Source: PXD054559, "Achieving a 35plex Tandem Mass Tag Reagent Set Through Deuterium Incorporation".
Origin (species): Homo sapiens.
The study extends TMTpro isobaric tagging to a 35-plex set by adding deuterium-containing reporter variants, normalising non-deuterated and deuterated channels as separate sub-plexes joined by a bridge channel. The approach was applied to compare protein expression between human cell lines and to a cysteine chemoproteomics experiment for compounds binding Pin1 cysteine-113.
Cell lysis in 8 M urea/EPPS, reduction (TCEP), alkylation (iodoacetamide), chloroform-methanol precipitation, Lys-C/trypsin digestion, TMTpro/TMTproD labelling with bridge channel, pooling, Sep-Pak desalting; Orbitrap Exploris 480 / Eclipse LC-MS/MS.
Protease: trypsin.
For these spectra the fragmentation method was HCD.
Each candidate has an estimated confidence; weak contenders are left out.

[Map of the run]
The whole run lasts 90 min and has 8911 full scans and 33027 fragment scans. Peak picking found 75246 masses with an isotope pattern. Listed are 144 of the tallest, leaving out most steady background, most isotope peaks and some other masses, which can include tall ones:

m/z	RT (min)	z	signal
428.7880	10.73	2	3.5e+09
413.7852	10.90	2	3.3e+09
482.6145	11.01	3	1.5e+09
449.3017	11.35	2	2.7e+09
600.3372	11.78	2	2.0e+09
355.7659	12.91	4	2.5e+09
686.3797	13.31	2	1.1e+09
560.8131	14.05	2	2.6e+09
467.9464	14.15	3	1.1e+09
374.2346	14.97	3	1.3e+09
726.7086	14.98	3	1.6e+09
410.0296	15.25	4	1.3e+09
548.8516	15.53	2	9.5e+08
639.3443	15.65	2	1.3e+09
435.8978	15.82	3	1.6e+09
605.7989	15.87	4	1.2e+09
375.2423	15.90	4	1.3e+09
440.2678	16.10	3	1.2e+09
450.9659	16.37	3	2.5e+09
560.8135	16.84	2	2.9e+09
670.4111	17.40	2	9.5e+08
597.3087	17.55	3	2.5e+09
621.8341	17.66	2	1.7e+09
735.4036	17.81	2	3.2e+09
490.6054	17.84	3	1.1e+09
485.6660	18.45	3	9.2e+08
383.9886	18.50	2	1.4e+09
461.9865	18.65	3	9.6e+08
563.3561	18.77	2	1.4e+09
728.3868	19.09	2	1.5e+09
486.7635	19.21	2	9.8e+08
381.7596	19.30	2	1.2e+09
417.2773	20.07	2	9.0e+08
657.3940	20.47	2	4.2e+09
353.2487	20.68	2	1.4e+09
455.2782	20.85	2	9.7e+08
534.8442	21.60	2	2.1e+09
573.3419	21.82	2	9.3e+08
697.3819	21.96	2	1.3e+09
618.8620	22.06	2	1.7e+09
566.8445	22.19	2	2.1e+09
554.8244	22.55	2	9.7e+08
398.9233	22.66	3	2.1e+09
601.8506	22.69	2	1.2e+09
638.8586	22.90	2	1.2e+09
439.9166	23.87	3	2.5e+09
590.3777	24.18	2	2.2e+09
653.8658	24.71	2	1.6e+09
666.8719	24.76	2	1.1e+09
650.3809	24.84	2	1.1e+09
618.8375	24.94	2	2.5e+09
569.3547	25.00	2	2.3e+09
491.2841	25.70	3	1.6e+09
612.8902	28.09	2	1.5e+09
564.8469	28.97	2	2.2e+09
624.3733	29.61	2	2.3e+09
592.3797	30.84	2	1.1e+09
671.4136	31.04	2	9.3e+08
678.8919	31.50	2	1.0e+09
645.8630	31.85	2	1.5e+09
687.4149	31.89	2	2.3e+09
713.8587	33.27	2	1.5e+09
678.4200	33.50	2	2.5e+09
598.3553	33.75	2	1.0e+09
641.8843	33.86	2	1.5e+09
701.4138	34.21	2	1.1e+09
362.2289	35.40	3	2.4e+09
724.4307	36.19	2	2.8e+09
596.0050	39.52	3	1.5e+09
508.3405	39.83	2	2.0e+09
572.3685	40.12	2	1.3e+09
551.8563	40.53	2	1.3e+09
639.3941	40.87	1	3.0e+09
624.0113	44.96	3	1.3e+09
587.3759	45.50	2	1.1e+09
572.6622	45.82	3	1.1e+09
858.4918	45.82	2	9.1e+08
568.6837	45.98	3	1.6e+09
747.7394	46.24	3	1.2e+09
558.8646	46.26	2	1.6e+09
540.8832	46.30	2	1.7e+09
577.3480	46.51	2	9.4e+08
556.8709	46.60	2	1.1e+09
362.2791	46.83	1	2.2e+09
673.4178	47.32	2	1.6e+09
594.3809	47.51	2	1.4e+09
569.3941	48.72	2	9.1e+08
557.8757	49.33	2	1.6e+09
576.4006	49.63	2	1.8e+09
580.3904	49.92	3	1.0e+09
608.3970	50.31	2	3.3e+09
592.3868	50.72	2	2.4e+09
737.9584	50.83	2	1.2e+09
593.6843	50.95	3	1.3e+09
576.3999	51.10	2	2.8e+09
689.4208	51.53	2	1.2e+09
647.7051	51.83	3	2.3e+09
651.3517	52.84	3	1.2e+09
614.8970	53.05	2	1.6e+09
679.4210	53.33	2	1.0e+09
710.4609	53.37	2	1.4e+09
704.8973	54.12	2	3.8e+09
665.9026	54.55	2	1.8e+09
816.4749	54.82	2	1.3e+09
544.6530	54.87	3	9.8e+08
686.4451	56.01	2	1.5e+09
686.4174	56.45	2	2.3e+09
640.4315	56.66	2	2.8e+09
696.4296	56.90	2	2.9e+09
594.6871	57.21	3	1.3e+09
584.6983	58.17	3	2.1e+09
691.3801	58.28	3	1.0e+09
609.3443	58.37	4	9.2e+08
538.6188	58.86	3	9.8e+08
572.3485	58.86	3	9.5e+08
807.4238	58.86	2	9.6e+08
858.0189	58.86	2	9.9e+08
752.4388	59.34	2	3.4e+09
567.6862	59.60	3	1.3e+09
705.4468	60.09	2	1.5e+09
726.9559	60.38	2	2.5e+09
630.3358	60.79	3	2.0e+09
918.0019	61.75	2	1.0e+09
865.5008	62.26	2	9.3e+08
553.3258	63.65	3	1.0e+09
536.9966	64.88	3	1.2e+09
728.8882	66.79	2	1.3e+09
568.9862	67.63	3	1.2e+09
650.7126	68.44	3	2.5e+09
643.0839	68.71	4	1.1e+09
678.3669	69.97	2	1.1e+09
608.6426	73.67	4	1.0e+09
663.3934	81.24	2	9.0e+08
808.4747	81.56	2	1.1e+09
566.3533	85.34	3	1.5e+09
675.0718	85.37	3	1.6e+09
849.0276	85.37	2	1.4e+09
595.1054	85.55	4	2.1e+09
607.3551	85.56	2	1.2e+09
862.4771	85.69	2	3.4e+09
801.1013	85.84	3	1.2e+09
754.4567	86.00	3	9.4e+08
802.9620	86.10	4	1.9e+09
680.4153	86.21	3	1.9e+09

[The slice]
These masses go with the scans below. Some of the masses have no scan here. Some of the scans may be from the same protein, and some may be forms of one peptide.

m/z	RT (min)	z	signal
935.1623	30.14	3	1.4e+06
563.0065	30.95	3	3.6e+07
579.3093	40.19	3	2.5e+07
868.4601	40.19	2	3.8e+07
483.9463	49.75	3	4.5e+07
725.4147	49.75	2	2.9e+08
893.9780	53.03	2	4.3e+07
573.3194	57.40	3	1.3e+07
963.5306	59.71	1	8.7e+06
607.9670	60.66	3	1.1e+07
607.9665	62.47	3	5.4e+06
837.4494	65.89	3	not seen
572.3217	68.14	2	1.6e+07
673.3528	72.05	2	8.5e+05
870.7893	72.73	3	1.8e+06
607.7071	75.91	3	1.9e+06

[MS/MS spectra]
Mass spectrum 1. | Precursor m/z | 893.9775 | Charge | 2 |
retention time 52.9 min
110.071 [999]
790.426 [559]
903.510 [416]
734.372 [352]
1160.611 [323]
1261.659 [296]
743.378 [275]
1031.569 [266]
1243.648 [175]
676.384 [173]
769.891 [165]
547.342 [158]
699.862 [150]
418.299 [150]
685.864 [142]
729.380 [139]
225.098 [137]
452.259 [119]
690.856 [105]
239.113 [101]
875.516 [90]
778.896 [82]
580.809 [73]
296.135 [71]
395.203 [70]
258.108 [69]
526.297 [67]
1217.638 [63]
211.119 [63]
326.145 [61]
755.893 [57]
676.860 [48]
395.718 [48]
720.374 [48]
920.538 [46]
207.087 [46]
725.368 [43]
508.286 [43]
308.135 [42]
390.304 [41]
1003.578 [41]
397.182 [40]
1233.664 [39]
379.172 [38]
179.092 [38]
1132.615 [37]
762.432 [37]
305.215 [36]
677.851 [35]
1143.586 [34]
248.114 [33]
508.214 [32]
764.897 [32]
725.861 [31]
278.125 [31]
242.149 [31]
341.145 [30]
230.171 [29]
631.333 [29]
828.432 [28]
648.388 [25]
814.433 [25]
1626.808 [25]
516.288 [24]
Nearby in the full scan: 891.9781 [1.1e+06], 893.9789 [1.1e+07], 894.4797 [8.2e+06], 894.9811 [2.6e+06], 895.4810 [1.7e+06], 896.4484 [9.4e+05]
Top hit: [TMTpro]-LEENLQETHSAVL - 99%
Source protein: Solute carrier family 35 member F2 (SLC35F2, Q8IXU6)
Fragment annotation: 110.071 (immonium H), 207.087 (internal HS-H2O), 211.119 (internal TH-CO), 225.098 (internal HS), 239.113 (internal TH), 242.149 (internal LQ), 258.108 (internal QE), 278.125 (internal HSA-H2O), 296.135 (internal HSA), 305.215 (cleaved tag), 308.135 (internal THS-H2O), 326.145 (internal THS), 390.304 (a1), 395.203 (internal HSAV), 397.182 (internal THSA), 418.299 (b1), 508.286 (y5-H2O), 526.297 (y5), 547.342 (b2), 648.388 (a3), 676.384 (b3), 690.856 (b9-H2O²⁺), 699.862 (b9²⁺), 734.372 (b10-H2O²⁺), 743.378 (b10²⁺), 762.432 (a4), 769.891 (b11-H2O²⁺), 778.896 (b11²⁺), 790.426 (b4), 828.432 (b12²⁺), 875.516 (a5), 903.510 (b5), 1003.578 (a6), 1031.569 (b6), 1132.615 (a7), 1143.586 (b7-NH3), 1160.611 (b7), 1233.664 (a8), 1243.648 (b8-H2O), 1261.659 (b8)

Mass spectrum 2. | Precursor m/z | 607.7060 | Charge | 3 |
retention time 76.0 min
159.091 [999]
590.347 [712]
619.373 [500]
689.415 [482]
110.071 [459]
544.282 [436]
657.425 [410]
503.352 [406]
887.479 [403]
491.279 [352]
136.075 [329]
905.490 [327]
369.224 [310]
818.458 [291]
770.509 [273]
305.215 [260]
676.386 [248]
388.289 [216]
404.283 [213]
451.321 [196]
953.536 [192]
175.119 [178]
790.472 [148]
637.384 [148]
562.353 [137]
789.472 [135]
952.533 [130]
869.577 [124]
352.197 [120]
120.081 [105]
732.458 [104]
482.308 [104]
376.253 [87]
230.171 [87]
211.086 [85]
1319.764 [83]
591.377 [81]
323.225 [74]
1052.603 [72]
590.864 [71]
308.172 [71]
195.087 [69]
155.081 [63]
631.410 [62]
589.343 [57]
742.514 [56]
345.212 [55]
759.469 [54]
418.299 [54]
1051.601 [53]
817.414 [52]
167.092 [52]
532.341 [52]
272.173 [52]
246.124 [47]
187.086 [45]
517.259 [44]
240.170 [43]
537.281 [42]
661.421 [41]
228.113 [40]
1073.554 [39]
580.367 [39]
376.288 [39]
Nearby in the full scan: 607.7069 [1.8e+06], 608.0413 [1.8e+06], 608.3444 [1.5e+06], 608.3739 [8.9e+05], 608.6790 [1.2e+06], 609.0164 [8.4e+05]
Top hit: [TMTpro]-VVPGIVYLGHIPPR - 99%
Source protein: Activator of basal transcription 1 (ABT1, Q9ULW3)
Fragment annotation: 110.071 (immonium H), 136.075 (immonium Y), 175.119 (y1), 272.173 (y2), 305.215 (cleaved tag), 308.172 (internal LGH), 352.197 (y3-NH3), 369.224 (y3), 376.288 (a1), 404.283 (b1), 482.308 (y4), 503.352 (b2), 619.373 (y5), 657.425 (b4), 676.386 (y6), 742.514 (a5), 770.509 (b5), 789.472 (y7), 869.577 (b6), 952.533 (y8), 1051.601 (y9)

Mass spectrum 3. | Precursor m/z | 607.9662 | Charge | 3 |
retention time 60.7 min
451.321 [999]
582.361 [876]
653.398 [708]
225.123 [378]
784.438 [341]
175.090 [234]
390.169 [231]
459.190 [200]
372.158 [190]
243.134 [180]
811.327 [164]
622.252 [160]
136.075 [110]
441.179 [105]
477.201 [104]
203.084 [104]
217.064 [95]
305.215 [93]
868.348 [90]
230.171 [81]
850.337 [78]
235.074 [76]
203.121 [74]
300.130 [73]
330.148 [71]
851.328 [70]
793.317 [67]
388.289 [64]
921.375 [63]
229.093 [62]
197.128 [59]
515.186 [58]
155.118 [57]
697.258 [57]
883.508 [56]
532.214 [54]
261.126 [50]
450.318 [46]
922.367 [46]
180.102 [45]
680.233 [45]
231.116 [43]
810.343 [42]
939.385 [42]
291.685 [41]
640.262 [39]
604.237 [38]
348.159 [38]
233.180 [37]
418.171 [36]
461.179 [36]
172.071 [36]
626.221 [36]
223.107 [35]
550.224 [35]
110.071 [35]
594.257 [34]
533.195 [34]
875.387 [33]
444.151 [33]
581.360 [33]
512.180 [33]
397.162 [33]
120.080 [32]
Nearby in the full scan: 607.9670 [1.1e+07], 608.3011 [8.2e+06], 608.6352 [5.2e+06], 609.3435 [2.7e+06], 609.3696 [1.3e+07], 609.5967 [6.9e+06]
Top hit: [Acetyl]-SIM[Oxidation]SYNGGAVMAMK[TMTpro] - 99%
Source protein: Proteasome subunit beta type-3 (PSMB3, P49720)
Fragment annotation: 136.075 (immonium Y), 172.071 (internal NG), 175.090 (internal MA-CO), 203.084 (internal MA), 203.121 (internal VM-CO), 217.064 (internal M[Oxidation]S-H2O), 225.123 (b2-H2O), 229.093 (internal NGG), 231.116 (internal VM), 235.074 (internal M[Oxidation]S), 243.134 (b2), 261.126 (internal IM[Oxidation]), 291.685 (y2²⁺), 300.130 (internal NGGA), 305.215 (cleaved tag), 330.148 (internal IM[Oxidation]S-H2O), 348.159 (internal IM[Oxidation]S), 372.158 (b3-H2O), 390.169 (b3), 451.321 (y1), 459.190 (b4-H2O), 477.201 (b4), 512.180 (internal M[Oxidation]SYN), 582.361 (y2), 622.252 (b5-H2O), 640.262 (b5), 653.398 (y3), 784.438 (y4), 793.317 (b7-H2O), 811.327 (b7), 850.337 (b8-H2O), 851.328 (b8-NH3), 868.348 (b8), 875.387 (b9-CH4SO), 883.508 (y5), 921.375 (b9-H2O), 922.367 (b9-NH3), 939.385 (b9)

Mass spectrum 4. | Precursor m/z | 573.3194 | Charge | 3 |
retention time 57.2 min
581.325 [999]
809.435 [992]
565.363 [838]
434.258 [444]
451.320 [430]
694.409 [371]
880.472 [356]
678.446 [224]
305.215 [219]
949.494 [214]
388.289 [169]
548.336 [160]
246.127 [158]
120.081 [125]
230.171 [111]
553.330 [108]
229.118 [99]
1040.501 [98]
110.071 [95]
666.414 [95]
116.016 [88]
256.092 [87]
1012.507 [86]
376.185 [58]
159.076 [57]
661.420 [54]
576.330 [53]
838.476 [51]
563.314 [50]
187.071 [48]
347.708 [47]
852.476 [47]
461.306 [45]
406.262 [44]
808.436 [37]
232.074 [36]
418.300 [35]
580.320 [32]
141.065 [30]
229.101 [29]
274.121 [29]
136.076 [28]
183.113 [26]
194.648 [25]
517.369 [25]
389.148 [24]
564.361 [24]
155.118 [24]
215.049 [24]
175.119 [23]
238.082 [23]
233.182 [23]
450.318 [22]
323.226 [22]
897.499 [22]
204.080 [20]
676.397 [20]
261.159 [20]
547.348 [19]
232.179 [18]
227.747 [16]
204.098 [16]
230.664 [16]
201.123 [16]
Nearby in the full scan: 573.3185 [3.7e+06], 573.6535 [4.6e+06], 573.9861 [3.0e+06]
Top hit: [TMTpro]-EFIDAC[Carbamidomethyl]LNK[TMTpro] - 99%
Source protein: Serine/threonine-protein kinase 26 (STK26, Q9P289)
Fragment annotation: 120.081 (immonium F), 159.076 (internal DA-CO), 187.071 (internal DA), 201.123 (internal ID-CO), 204.080 (internal AC[Carbamidomethyl]-CO), 229.118 (internal ID), 232.074 (internal AC[Carbamidomethyl]), 246.127 (internal C[Carbamidomethyl]L-CO), 261.159 (internal FI), 274.121 (internal C[Carbamidomethyl]L), 305.215 (cleaved tag), 376.185 (internal FID), 406.262 (a1), 434.258 (b1), 451.320 (y1), 547.348 (y2-H2O), 548.336 (y2-NH3), 553.330 (a2), 563.314 (b2-H2O), 565.363 (y2), 581.325 (b2), 661.420 (y3-NH3), 666.414 (a3), 676.397 (b3-H2O), 678.446 (y3), 694.409 (b3), 809.435 (b4), 838.476 (y4), 852.476 (a5), 880.472 (b5), 1012.507 (a6), 1040.501 (b6)

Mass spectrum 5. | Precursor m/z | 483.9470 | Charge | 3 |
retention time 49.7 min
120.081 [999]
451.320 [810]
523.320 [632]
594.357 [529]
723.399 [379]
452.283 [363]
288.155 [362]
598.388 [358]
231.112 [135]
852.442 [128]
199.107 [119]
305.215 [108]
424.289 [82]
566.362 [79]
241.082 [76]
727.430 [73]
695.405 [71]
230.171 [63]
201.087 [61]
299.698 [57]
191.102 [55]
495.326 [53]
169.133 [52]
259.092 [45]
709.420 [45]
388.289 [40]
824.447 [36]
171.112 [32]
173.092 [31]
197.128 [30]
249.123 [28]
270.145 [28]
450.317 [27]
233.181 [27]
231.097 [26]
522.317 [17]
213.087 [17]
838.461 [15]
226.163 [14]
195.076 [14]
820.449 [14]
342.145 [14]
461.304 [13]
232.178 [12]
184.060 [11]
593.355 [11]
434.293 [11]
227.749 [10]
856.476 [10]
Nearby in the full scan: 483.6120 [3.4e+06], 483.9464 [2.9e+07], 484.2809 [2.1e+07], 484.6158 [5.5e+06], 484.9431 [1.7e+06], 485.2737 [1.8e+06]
Top hit: [TMTpro]-FAAEEFK[TMTpro] - 99%
Source protein: Ubiquitin-fold modifier 1 (UFM1, P61960)
Fragment annotation: 120.081 (immonium F), 173.092 (internal AE-CO), 201.087 (internal AE), 226.163 (y1²⁺), 231.097 (internal EE-CO), 241.082 (internal EE-H2O), 259.092 (internal EE), 299.698 (y2²⁺), 305.215 (cleaved tag), 424.289 (a1), 434.293 (y1-NH3), 451.320 (y1), 452.283 (b1), 495.326 (a2), 523.320 (b2), 566.362 (a3), 594.357 (b3), 598.388 (y2), 695.405 (a4), 709.420 (y3-H2O), 723.399 (b4), 727.430 (y3), 824.447 (a5), 838.461 (y4-H2O), 852.442 (b5), 856.476 (y4)

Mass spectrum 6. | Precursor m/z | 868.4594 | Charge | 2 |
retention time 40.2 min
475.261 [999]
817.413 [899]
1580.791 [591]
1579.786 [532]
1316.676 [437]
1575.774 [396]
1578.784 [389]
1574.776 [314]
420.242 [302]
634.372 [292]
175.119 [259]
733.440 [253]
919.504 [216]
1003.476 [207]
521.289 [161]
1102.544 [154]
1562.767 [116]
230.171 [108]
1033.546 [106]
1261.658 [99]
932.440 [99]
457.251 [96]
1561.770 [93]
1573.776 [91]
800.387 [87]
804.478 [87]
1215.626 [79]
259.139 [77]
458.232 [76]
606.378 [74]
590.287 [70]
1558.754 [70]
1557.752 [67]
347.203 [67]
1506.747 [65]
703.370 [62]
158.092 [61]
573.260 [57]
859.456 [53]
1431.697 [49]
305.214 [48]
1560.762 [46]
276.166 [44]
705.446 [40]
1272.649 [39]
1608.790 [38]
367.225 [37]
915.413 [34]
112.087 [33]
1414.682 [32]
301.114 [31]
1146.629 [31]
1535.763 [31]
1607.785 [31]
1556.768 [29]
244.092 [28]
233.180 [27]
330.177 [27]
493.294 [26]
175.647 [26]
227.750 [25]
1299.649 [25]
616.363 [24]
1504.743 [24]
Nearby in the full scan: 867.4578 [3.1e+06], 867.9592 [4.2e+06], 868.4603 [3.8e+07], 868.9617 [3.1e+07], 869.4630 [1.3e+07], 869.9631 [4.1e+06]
Top hit: [TMTpro]-DTLVADNLDQATR - 99%
Source protein: Structural maintenance of chromosomes protein 4 (SMC4, Q9NTJ3)
Fragment annotation: 112.087 (immonium R-NH3), 158.092 (y1-NH3), 175.119 (y1), 244.092 (internal DQ), 259.139 (y2-NH3), 276.166 (y2), 301.114 (internal ADN), 305.214 (cleaved tag), 330.177 (y3-NH3), 347.203 (y3), 420.242 (b1), 457.251 (y4-H2O), 458.232 (y4-NH3), 475.261 (y4), 493.294 (a2), 521.289 (b2), 573.260 (y5-NH3), 590.287 (y5), 606.378 (a3), 616.363 (b3-H2O), 634.372 (b3), 703.370 (y6), 705.446 (a4), 733.440 (b4), 800.387 (y7-NH3), 804.478 (b5), 817.413 (y7), 859.456 (precursor-H2O²⁺), 915.413 (y8-NH3), 919.504 (b6), 932.440 (y8), 1003.476 (y9), 1033.546 (b7), 1102.544 (y10), 1146.629 (b8), 1215.626 (y11), 1261.658 (b9), 1299.649 (y12-NH3), 1316.676 (y12)

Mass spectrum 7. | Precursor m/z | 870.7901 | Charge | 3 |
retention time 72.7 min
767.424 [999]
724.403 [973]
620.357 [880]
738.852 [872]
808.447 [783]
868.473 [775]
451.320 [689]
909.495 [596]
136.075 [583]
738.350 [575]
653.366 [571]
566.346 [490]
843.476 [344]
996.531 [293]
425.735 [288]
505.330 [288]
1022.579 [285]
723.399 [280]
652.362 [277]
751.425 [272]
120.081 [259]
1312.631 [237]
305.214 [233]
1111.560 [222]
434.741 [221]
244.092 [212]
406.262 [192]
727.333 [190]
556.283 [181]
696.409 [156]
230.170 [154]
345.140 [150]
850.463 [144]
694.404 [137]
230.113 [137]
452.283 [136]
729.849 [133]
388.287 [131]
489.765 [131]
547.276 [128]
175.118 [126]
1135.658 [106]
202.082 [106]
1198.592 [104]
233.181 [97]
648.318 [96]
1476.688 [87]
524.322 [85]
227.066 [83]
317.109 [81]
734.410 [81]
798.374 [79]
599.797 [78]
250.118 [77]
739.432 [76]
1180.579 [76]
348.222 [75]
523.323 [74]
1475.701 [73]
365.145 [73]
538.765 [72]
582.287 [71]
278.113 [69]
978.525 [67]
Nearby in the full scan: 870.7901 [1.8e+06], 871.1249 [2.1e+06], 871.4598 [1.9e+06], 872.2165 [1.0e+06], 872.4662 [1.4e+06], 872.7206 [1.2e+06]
Top hit: [TMTpro]-TVDFTQDSNYLLTGGQDK[TMTpro] - 99%
Source protein: Serine-threonine kinase receptor-associated protein (STRAP, Q9Y3F4)
Fragment annotation: 120.081 (immonium F), 136.075 (immonium Y), 202.082 (internal SN), 230.113 (internal TQ), 244.092 (internal QD), 250.118 (internal NY-CO), 278.113 (internal NY), 305.214 (cleaved tag), 317.109 (internal DSN), 345.140 (internal TQD), 365.145 (internal SNY), 406.262 (b1), 451.320 (y1), 505.330 (b2), 566.346 (y2), 620.357 (b3), 694.404 (y3), 739.432 (a4), 751.425 (y4), 767.424 (b4), 808.447 (y5), 850.463 (b5-H2O), 868.473 (b5), 909.495 (y6), 978.525 (b6-H2O), 996.531 (b6), 1022.579 (y7), 1111.560 (b7), 1135.658 (y8), 1180.579 (b8-H2O), 1198.592 (b8), 1312.631 (b9), 1475.701 (b10)

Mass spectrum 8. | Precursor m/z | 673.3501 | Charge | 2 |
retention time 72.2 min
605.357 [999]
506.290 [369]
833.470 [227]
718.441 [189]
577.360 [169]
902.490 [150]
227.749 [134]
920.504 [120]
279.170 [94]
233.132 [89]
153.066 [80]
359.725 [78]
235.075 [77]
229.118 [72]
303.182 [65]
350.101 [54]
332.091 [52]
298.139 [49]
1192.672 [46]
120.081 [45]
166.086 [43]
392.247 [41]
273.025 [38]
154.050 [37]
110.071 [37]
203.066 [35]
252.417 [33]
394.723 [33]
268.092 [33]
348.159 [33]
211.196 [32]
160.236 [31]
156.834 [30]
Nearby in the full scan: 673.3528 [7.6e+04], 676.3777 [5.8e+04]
Top hit: [TMTpro]-SNVIDSM[Oxidation]LF - 99%
Source protein: Structural maintenance of chromosomes protein 4 (SMC4, Q9NTJ3)
Fragment annotation: 120.081 (immonium F), 166.086 (y1), 203.066 (internal DS), 229.118 (internal ID), 235.075 (internal SM[Oxidation]), 279.170 (y2), 332.091 (internal DSM[Oxidation]-H2O), 348.159 (internal SM[Oxidation]L), 350.101 (internal DSM[Oxidation]), 392.247 (b1), 506.290 (b2), 577.360 (a3), 605.357 (b3), 718.441 (b4), 833.470 (b5), 902.490 (b6-H2O), 920.504 (b6)

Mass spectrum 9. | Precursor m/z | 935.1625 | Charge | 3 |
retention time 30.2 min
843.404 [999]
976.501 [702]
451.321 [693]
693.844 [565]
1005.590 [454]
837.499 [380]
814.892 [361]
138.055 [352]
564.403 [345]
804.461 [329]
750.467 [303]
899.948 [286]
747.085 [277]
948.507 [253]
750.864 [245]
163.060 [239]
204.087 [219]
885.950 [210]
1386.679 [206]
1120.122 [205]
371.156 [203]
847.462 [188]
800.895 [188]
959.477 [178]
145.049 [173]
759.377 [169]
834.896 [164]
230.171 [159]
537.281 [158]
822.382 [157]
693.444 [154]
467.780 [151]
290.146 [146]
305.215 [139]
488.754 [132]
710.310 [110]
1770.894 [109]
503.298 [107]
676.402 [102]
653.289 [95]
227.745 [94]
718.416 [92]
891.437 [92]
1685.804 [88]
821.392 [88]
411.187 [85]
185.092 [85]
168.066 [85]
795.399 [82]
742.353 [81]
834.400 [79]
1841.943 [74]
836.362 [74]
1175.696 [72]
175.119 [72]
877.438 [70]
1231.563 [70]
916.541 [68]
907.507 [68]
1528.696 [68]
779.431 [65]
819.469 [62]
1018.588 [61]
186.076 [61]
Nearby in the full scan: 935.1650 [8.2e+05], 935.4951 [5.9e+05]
Top hit: [TMTpro]-RQEEEPPTDNQGIAPSGEIK[TMTpro] - 99%
Source protein: P antigen family member 5 (PAGE5, Q96GU1)
Fragment annotation: 185.092 (internal PS), 305.215 (cleaved tag), 371.156 (internal PSGE), 411.187 (internal PPTD), 451.321 (y1), 467.780 (y6²⁺), 488.754 (b5²⁺), 503.298 (y7²⁺), 537.281 (b6²⁺), 564.403 (y2), 653.289 (internal PPTDNQ), 693.444 (y3), 693.844 (b9²⁺), 718.416 (b3), 742.353 (b10-NH3²⁺), 750.467 (y4), 750.864 (b10²⁺), 814.892 (b11²⁺), 819.469 (a4), 834.400 (b12-H2O²⁺), 834.896 (b12-NH3²⁺), 837.499 (y5), 843.404 (b12²⁺), 847.462 (b4), 891.437 (b13-NH3²⁺), 899.948 (b13²⁺), 916.541 (y6-H2O), 948.507 (a5), 959.477 (b5-NH3), 976.501 (b5), 1005.590 (y7), 1175.696 (y9), 1386.679 (b9), 1685.804 (b12)

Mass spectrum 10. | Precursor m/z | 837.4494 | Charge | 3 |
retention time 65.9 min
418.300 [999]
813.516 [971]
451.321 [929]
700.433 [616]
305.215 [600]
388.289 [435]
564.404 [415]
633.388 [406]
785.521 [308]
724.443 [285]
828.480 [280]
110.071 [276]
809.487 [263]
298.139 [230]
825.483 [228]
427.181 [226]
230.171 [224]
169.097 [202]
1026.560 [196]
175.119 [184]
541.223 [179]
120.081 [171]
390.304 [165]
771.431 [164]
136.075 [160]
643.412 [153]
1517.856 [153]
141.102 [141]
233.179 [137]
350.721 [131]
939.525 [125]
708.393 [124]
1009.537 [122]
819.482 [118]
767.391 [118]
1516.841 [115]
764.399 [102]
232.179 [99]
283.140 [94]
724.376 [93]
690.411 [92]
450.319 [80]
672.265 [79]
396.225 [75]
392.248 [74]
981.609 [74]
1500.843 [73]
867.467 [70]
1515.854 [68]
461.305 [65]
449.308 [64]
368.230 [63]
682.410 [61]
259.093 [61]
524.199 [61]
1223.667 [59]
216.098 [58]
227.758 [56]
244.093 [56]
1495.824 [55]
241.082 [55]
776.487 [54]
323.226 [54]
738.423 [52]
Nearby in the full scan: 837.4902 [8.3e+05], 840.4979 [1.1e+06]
Top hit: [TMTpro]-LPQGLPAEENMSNTC[Carbamidomethyl]LK[TMTpro] - 99%
Source protein: Large ribosomal subunit protein uL30m (MRPL30, Q8TCC3)
Fragment annotation: 141.102 (internal PA-CO), 169.097 (internal PA), 216.098 (internal NT), 241.082 (internal EE-H2O), 244.093 (internal EN), 259.093 (internal EE), 283.140 (internal PQG), 298.139 (internal PAE), 305.215 (cleaved tag), 390.304 (a1), 396.225 (internal PQGL), 418.300 (b1), 427.181 (internal PAEE), 451.321 (y1), 541.223 (internal PAEEN), 564.404 (y2), 643.412 (b3), 672.265 (internal PAEENM), 700.433 (b4), 724.443 (y3), 785.521 (a5), 813.516 (b5), 825.483 (y4), 939.525 (y5), 981.609 (b7), 1009.537 (y6-NH3), 1026.560 (y6)

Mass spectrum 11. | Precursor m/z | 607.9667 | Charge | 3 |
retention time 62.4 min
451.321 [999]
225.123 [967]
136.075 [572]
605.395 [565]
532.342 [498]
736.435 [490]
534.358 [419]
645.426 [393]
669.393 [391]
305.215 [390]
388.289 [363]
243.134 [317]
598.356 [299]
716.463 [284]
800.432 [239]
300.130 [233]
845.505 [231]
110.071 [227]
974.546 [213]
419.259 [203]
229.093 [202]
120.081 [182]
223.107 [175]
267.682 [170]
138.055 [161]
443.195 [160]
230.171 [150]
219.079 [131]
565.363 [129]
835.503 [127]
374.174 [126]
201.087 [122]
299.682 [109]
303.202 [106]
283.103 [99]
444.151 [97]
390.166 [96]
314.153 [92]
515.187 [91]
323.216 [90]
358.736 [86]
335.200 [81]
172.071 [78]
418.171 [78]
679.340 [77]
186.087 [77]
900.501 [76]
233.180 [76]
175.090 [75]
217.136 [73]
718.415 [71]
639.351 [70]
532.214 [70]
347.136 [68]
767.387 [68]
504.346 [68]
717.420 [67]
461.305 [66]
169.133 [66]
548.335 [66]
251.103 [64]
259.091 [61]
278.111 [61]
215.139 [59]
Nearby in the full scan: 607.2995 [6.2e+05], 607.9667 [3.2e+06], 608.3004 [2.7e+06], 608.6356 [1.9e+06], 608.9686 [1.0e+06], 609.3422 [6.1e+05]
Top hit: [Acetyl]-SIMSYNGGAVMAM[Oxidation]K[TMTpro] - 90%
Source protein: Proteasome subunit beta type-3 (PSMB3, P49720)
Fragment annotation: 136.075 (immonium Y), 186.087 (internal GGA), 215.139 (a2), 225.123 (b2-H2O), 229.093 (internal NGG), 243.134 (b2), 267.682 (y2-CH4SO²⁺), 299.682 (y2²⁺), 300.130 (internal NGGA), 303.202 (y3-CH4SO²⁺), 305.215 (cleaved tag), 335.200 (y3²⁺), 374.174 (b3), 443.195 (b4-H2O), 451.321 (y1), 534.358 (y2-CH4SO), 598.356 (y2), 605.395 (y3-CH4SO), 669.393 (y3), 736.435 (y4-CH4SO), 800.432 (y4), 835.503 (y5-CH4SO)

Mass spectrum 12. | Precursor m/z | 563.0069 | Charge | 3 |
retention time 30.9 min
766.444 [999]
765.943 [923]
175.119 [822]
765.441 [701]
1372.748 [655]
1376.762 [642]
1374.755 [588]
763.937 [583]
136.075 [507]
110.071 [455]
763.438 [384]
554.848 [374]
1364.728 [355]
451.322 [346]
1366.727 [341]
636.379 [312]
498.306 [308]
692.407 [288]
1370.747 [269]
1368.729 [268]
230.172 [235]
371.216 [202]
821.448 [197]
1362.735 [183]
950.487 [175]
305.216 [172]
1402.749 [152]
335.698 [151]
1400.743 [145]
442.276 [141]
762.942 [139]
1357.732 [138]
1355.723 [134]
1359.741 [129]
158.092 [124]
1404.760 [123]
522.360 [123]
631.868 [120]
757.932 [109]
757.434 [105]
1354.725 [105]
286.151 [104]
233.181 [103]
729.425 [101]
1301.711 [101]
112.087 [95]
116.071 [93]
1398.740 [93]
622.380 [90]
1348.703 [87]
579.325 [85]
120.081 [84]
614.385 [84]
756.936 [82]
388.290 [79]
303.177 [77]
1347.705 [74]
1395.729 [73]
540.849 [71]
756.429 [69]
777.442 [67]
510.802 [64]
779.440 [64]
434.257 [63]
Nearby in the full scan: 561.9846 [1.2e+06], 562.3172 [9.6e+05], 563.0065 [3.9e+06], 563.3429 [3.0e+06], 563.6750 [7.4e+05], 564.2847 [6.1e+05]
Top hit: [TMTpro]-K[TMTpro]EELYLQR - 99%
Source protein: Structural maintenance of chromosomes protein 4 (SMC4, Q9NTJ3)
Fragment annotation: 112.087 (immonium R-NH3), 136.075 (immonium Y), 158.092 (y1-NH3), 175.119 (y1), 286.151 (y2-NH3), 303.177 (y2), 305.216 (cleaved tag), 498.306 (b3²⁺), 554.848 (b4²⁺), 579.325 (y4), 636.379 (b5²⁺), 692.407 (y5), 756.936 (b7²⁺), 757.434 (b7²⁺ isotope), 757.932 (b7²⁺ 2nd isotope), 821.448 (y6), 950.487 (y7)

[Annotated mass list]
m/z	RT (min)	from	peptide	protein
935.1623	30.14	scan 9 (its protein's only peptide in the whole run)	[TMTpro]-RQEEEPPTDNQGIAPSGEIK[TMTpro]	PAGE5 (rests on one peptide)
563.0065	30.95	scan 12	[TMTpro]-K[TMTpro]EELYLQR	SMC4
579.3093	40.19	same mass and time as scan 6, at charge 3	[TMTpro]-DTLVADNLDQATR	SMC4
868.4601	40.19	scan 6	[TMTpro]-DTLVADNLDQATR	SMC4
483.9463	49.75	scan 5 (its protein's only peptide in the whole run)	[TMTpro]-FAAEEFK[TMTpro]	UFM1 (rests on one peptide)
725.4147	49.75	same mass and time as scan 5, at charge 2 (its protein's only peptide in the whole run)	[TMTpro]-FAAEEFK[TMTpro]	UFM1 (rests on one peptide)
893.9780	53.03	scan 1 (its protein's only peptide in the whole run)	[TMTpro]-LEENLQETHSAVL	SLC35F2 (rests on one peptide)
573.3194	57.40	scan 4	[TMTpro]-EFIDAC[Carbamidomethyl]LNK[TMTpro]	STK26
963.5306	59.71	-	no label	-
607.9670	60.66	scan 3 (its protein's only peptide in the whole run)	[Acetyl]-SIM[Oxidation]SYNGGAVMAMK[TMTpro]	PSMB3 (rests on one peptide)
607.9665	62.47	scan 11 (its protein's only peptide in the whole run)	[Acetyl]-SIMSYNGGAVMAM[Oxidation]K[TMTpro]	PSMB3 (rests on one peptide)
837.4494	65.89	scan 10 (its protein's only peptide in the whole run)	[TMTpro]-LPQGLPAEENMSNTC[Carbamidomethyl]LK[TMTpro]	MRPL30 (rests on one peptide)
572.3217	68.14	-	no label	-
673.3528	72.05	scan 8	[TMTpro]-SNVIDSM[Oxidation]LF	SMC4
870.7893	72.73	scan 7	[TMTpro]-TVDFTQDSNYLLTGGQDK[TMTpro]	STRAP
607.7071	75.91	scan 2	[TMTpro]-VVPGIVYLGHIPPR	ABT1

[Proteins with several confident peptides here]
- Scans 6, 8 and 12: 3 peptides of Structural maintenance of chromosomes protein 4 (SMC4, Q9NTJ3). These scans cover residues 120-128, 714-726 and 1099-1106 of its 1288 residues.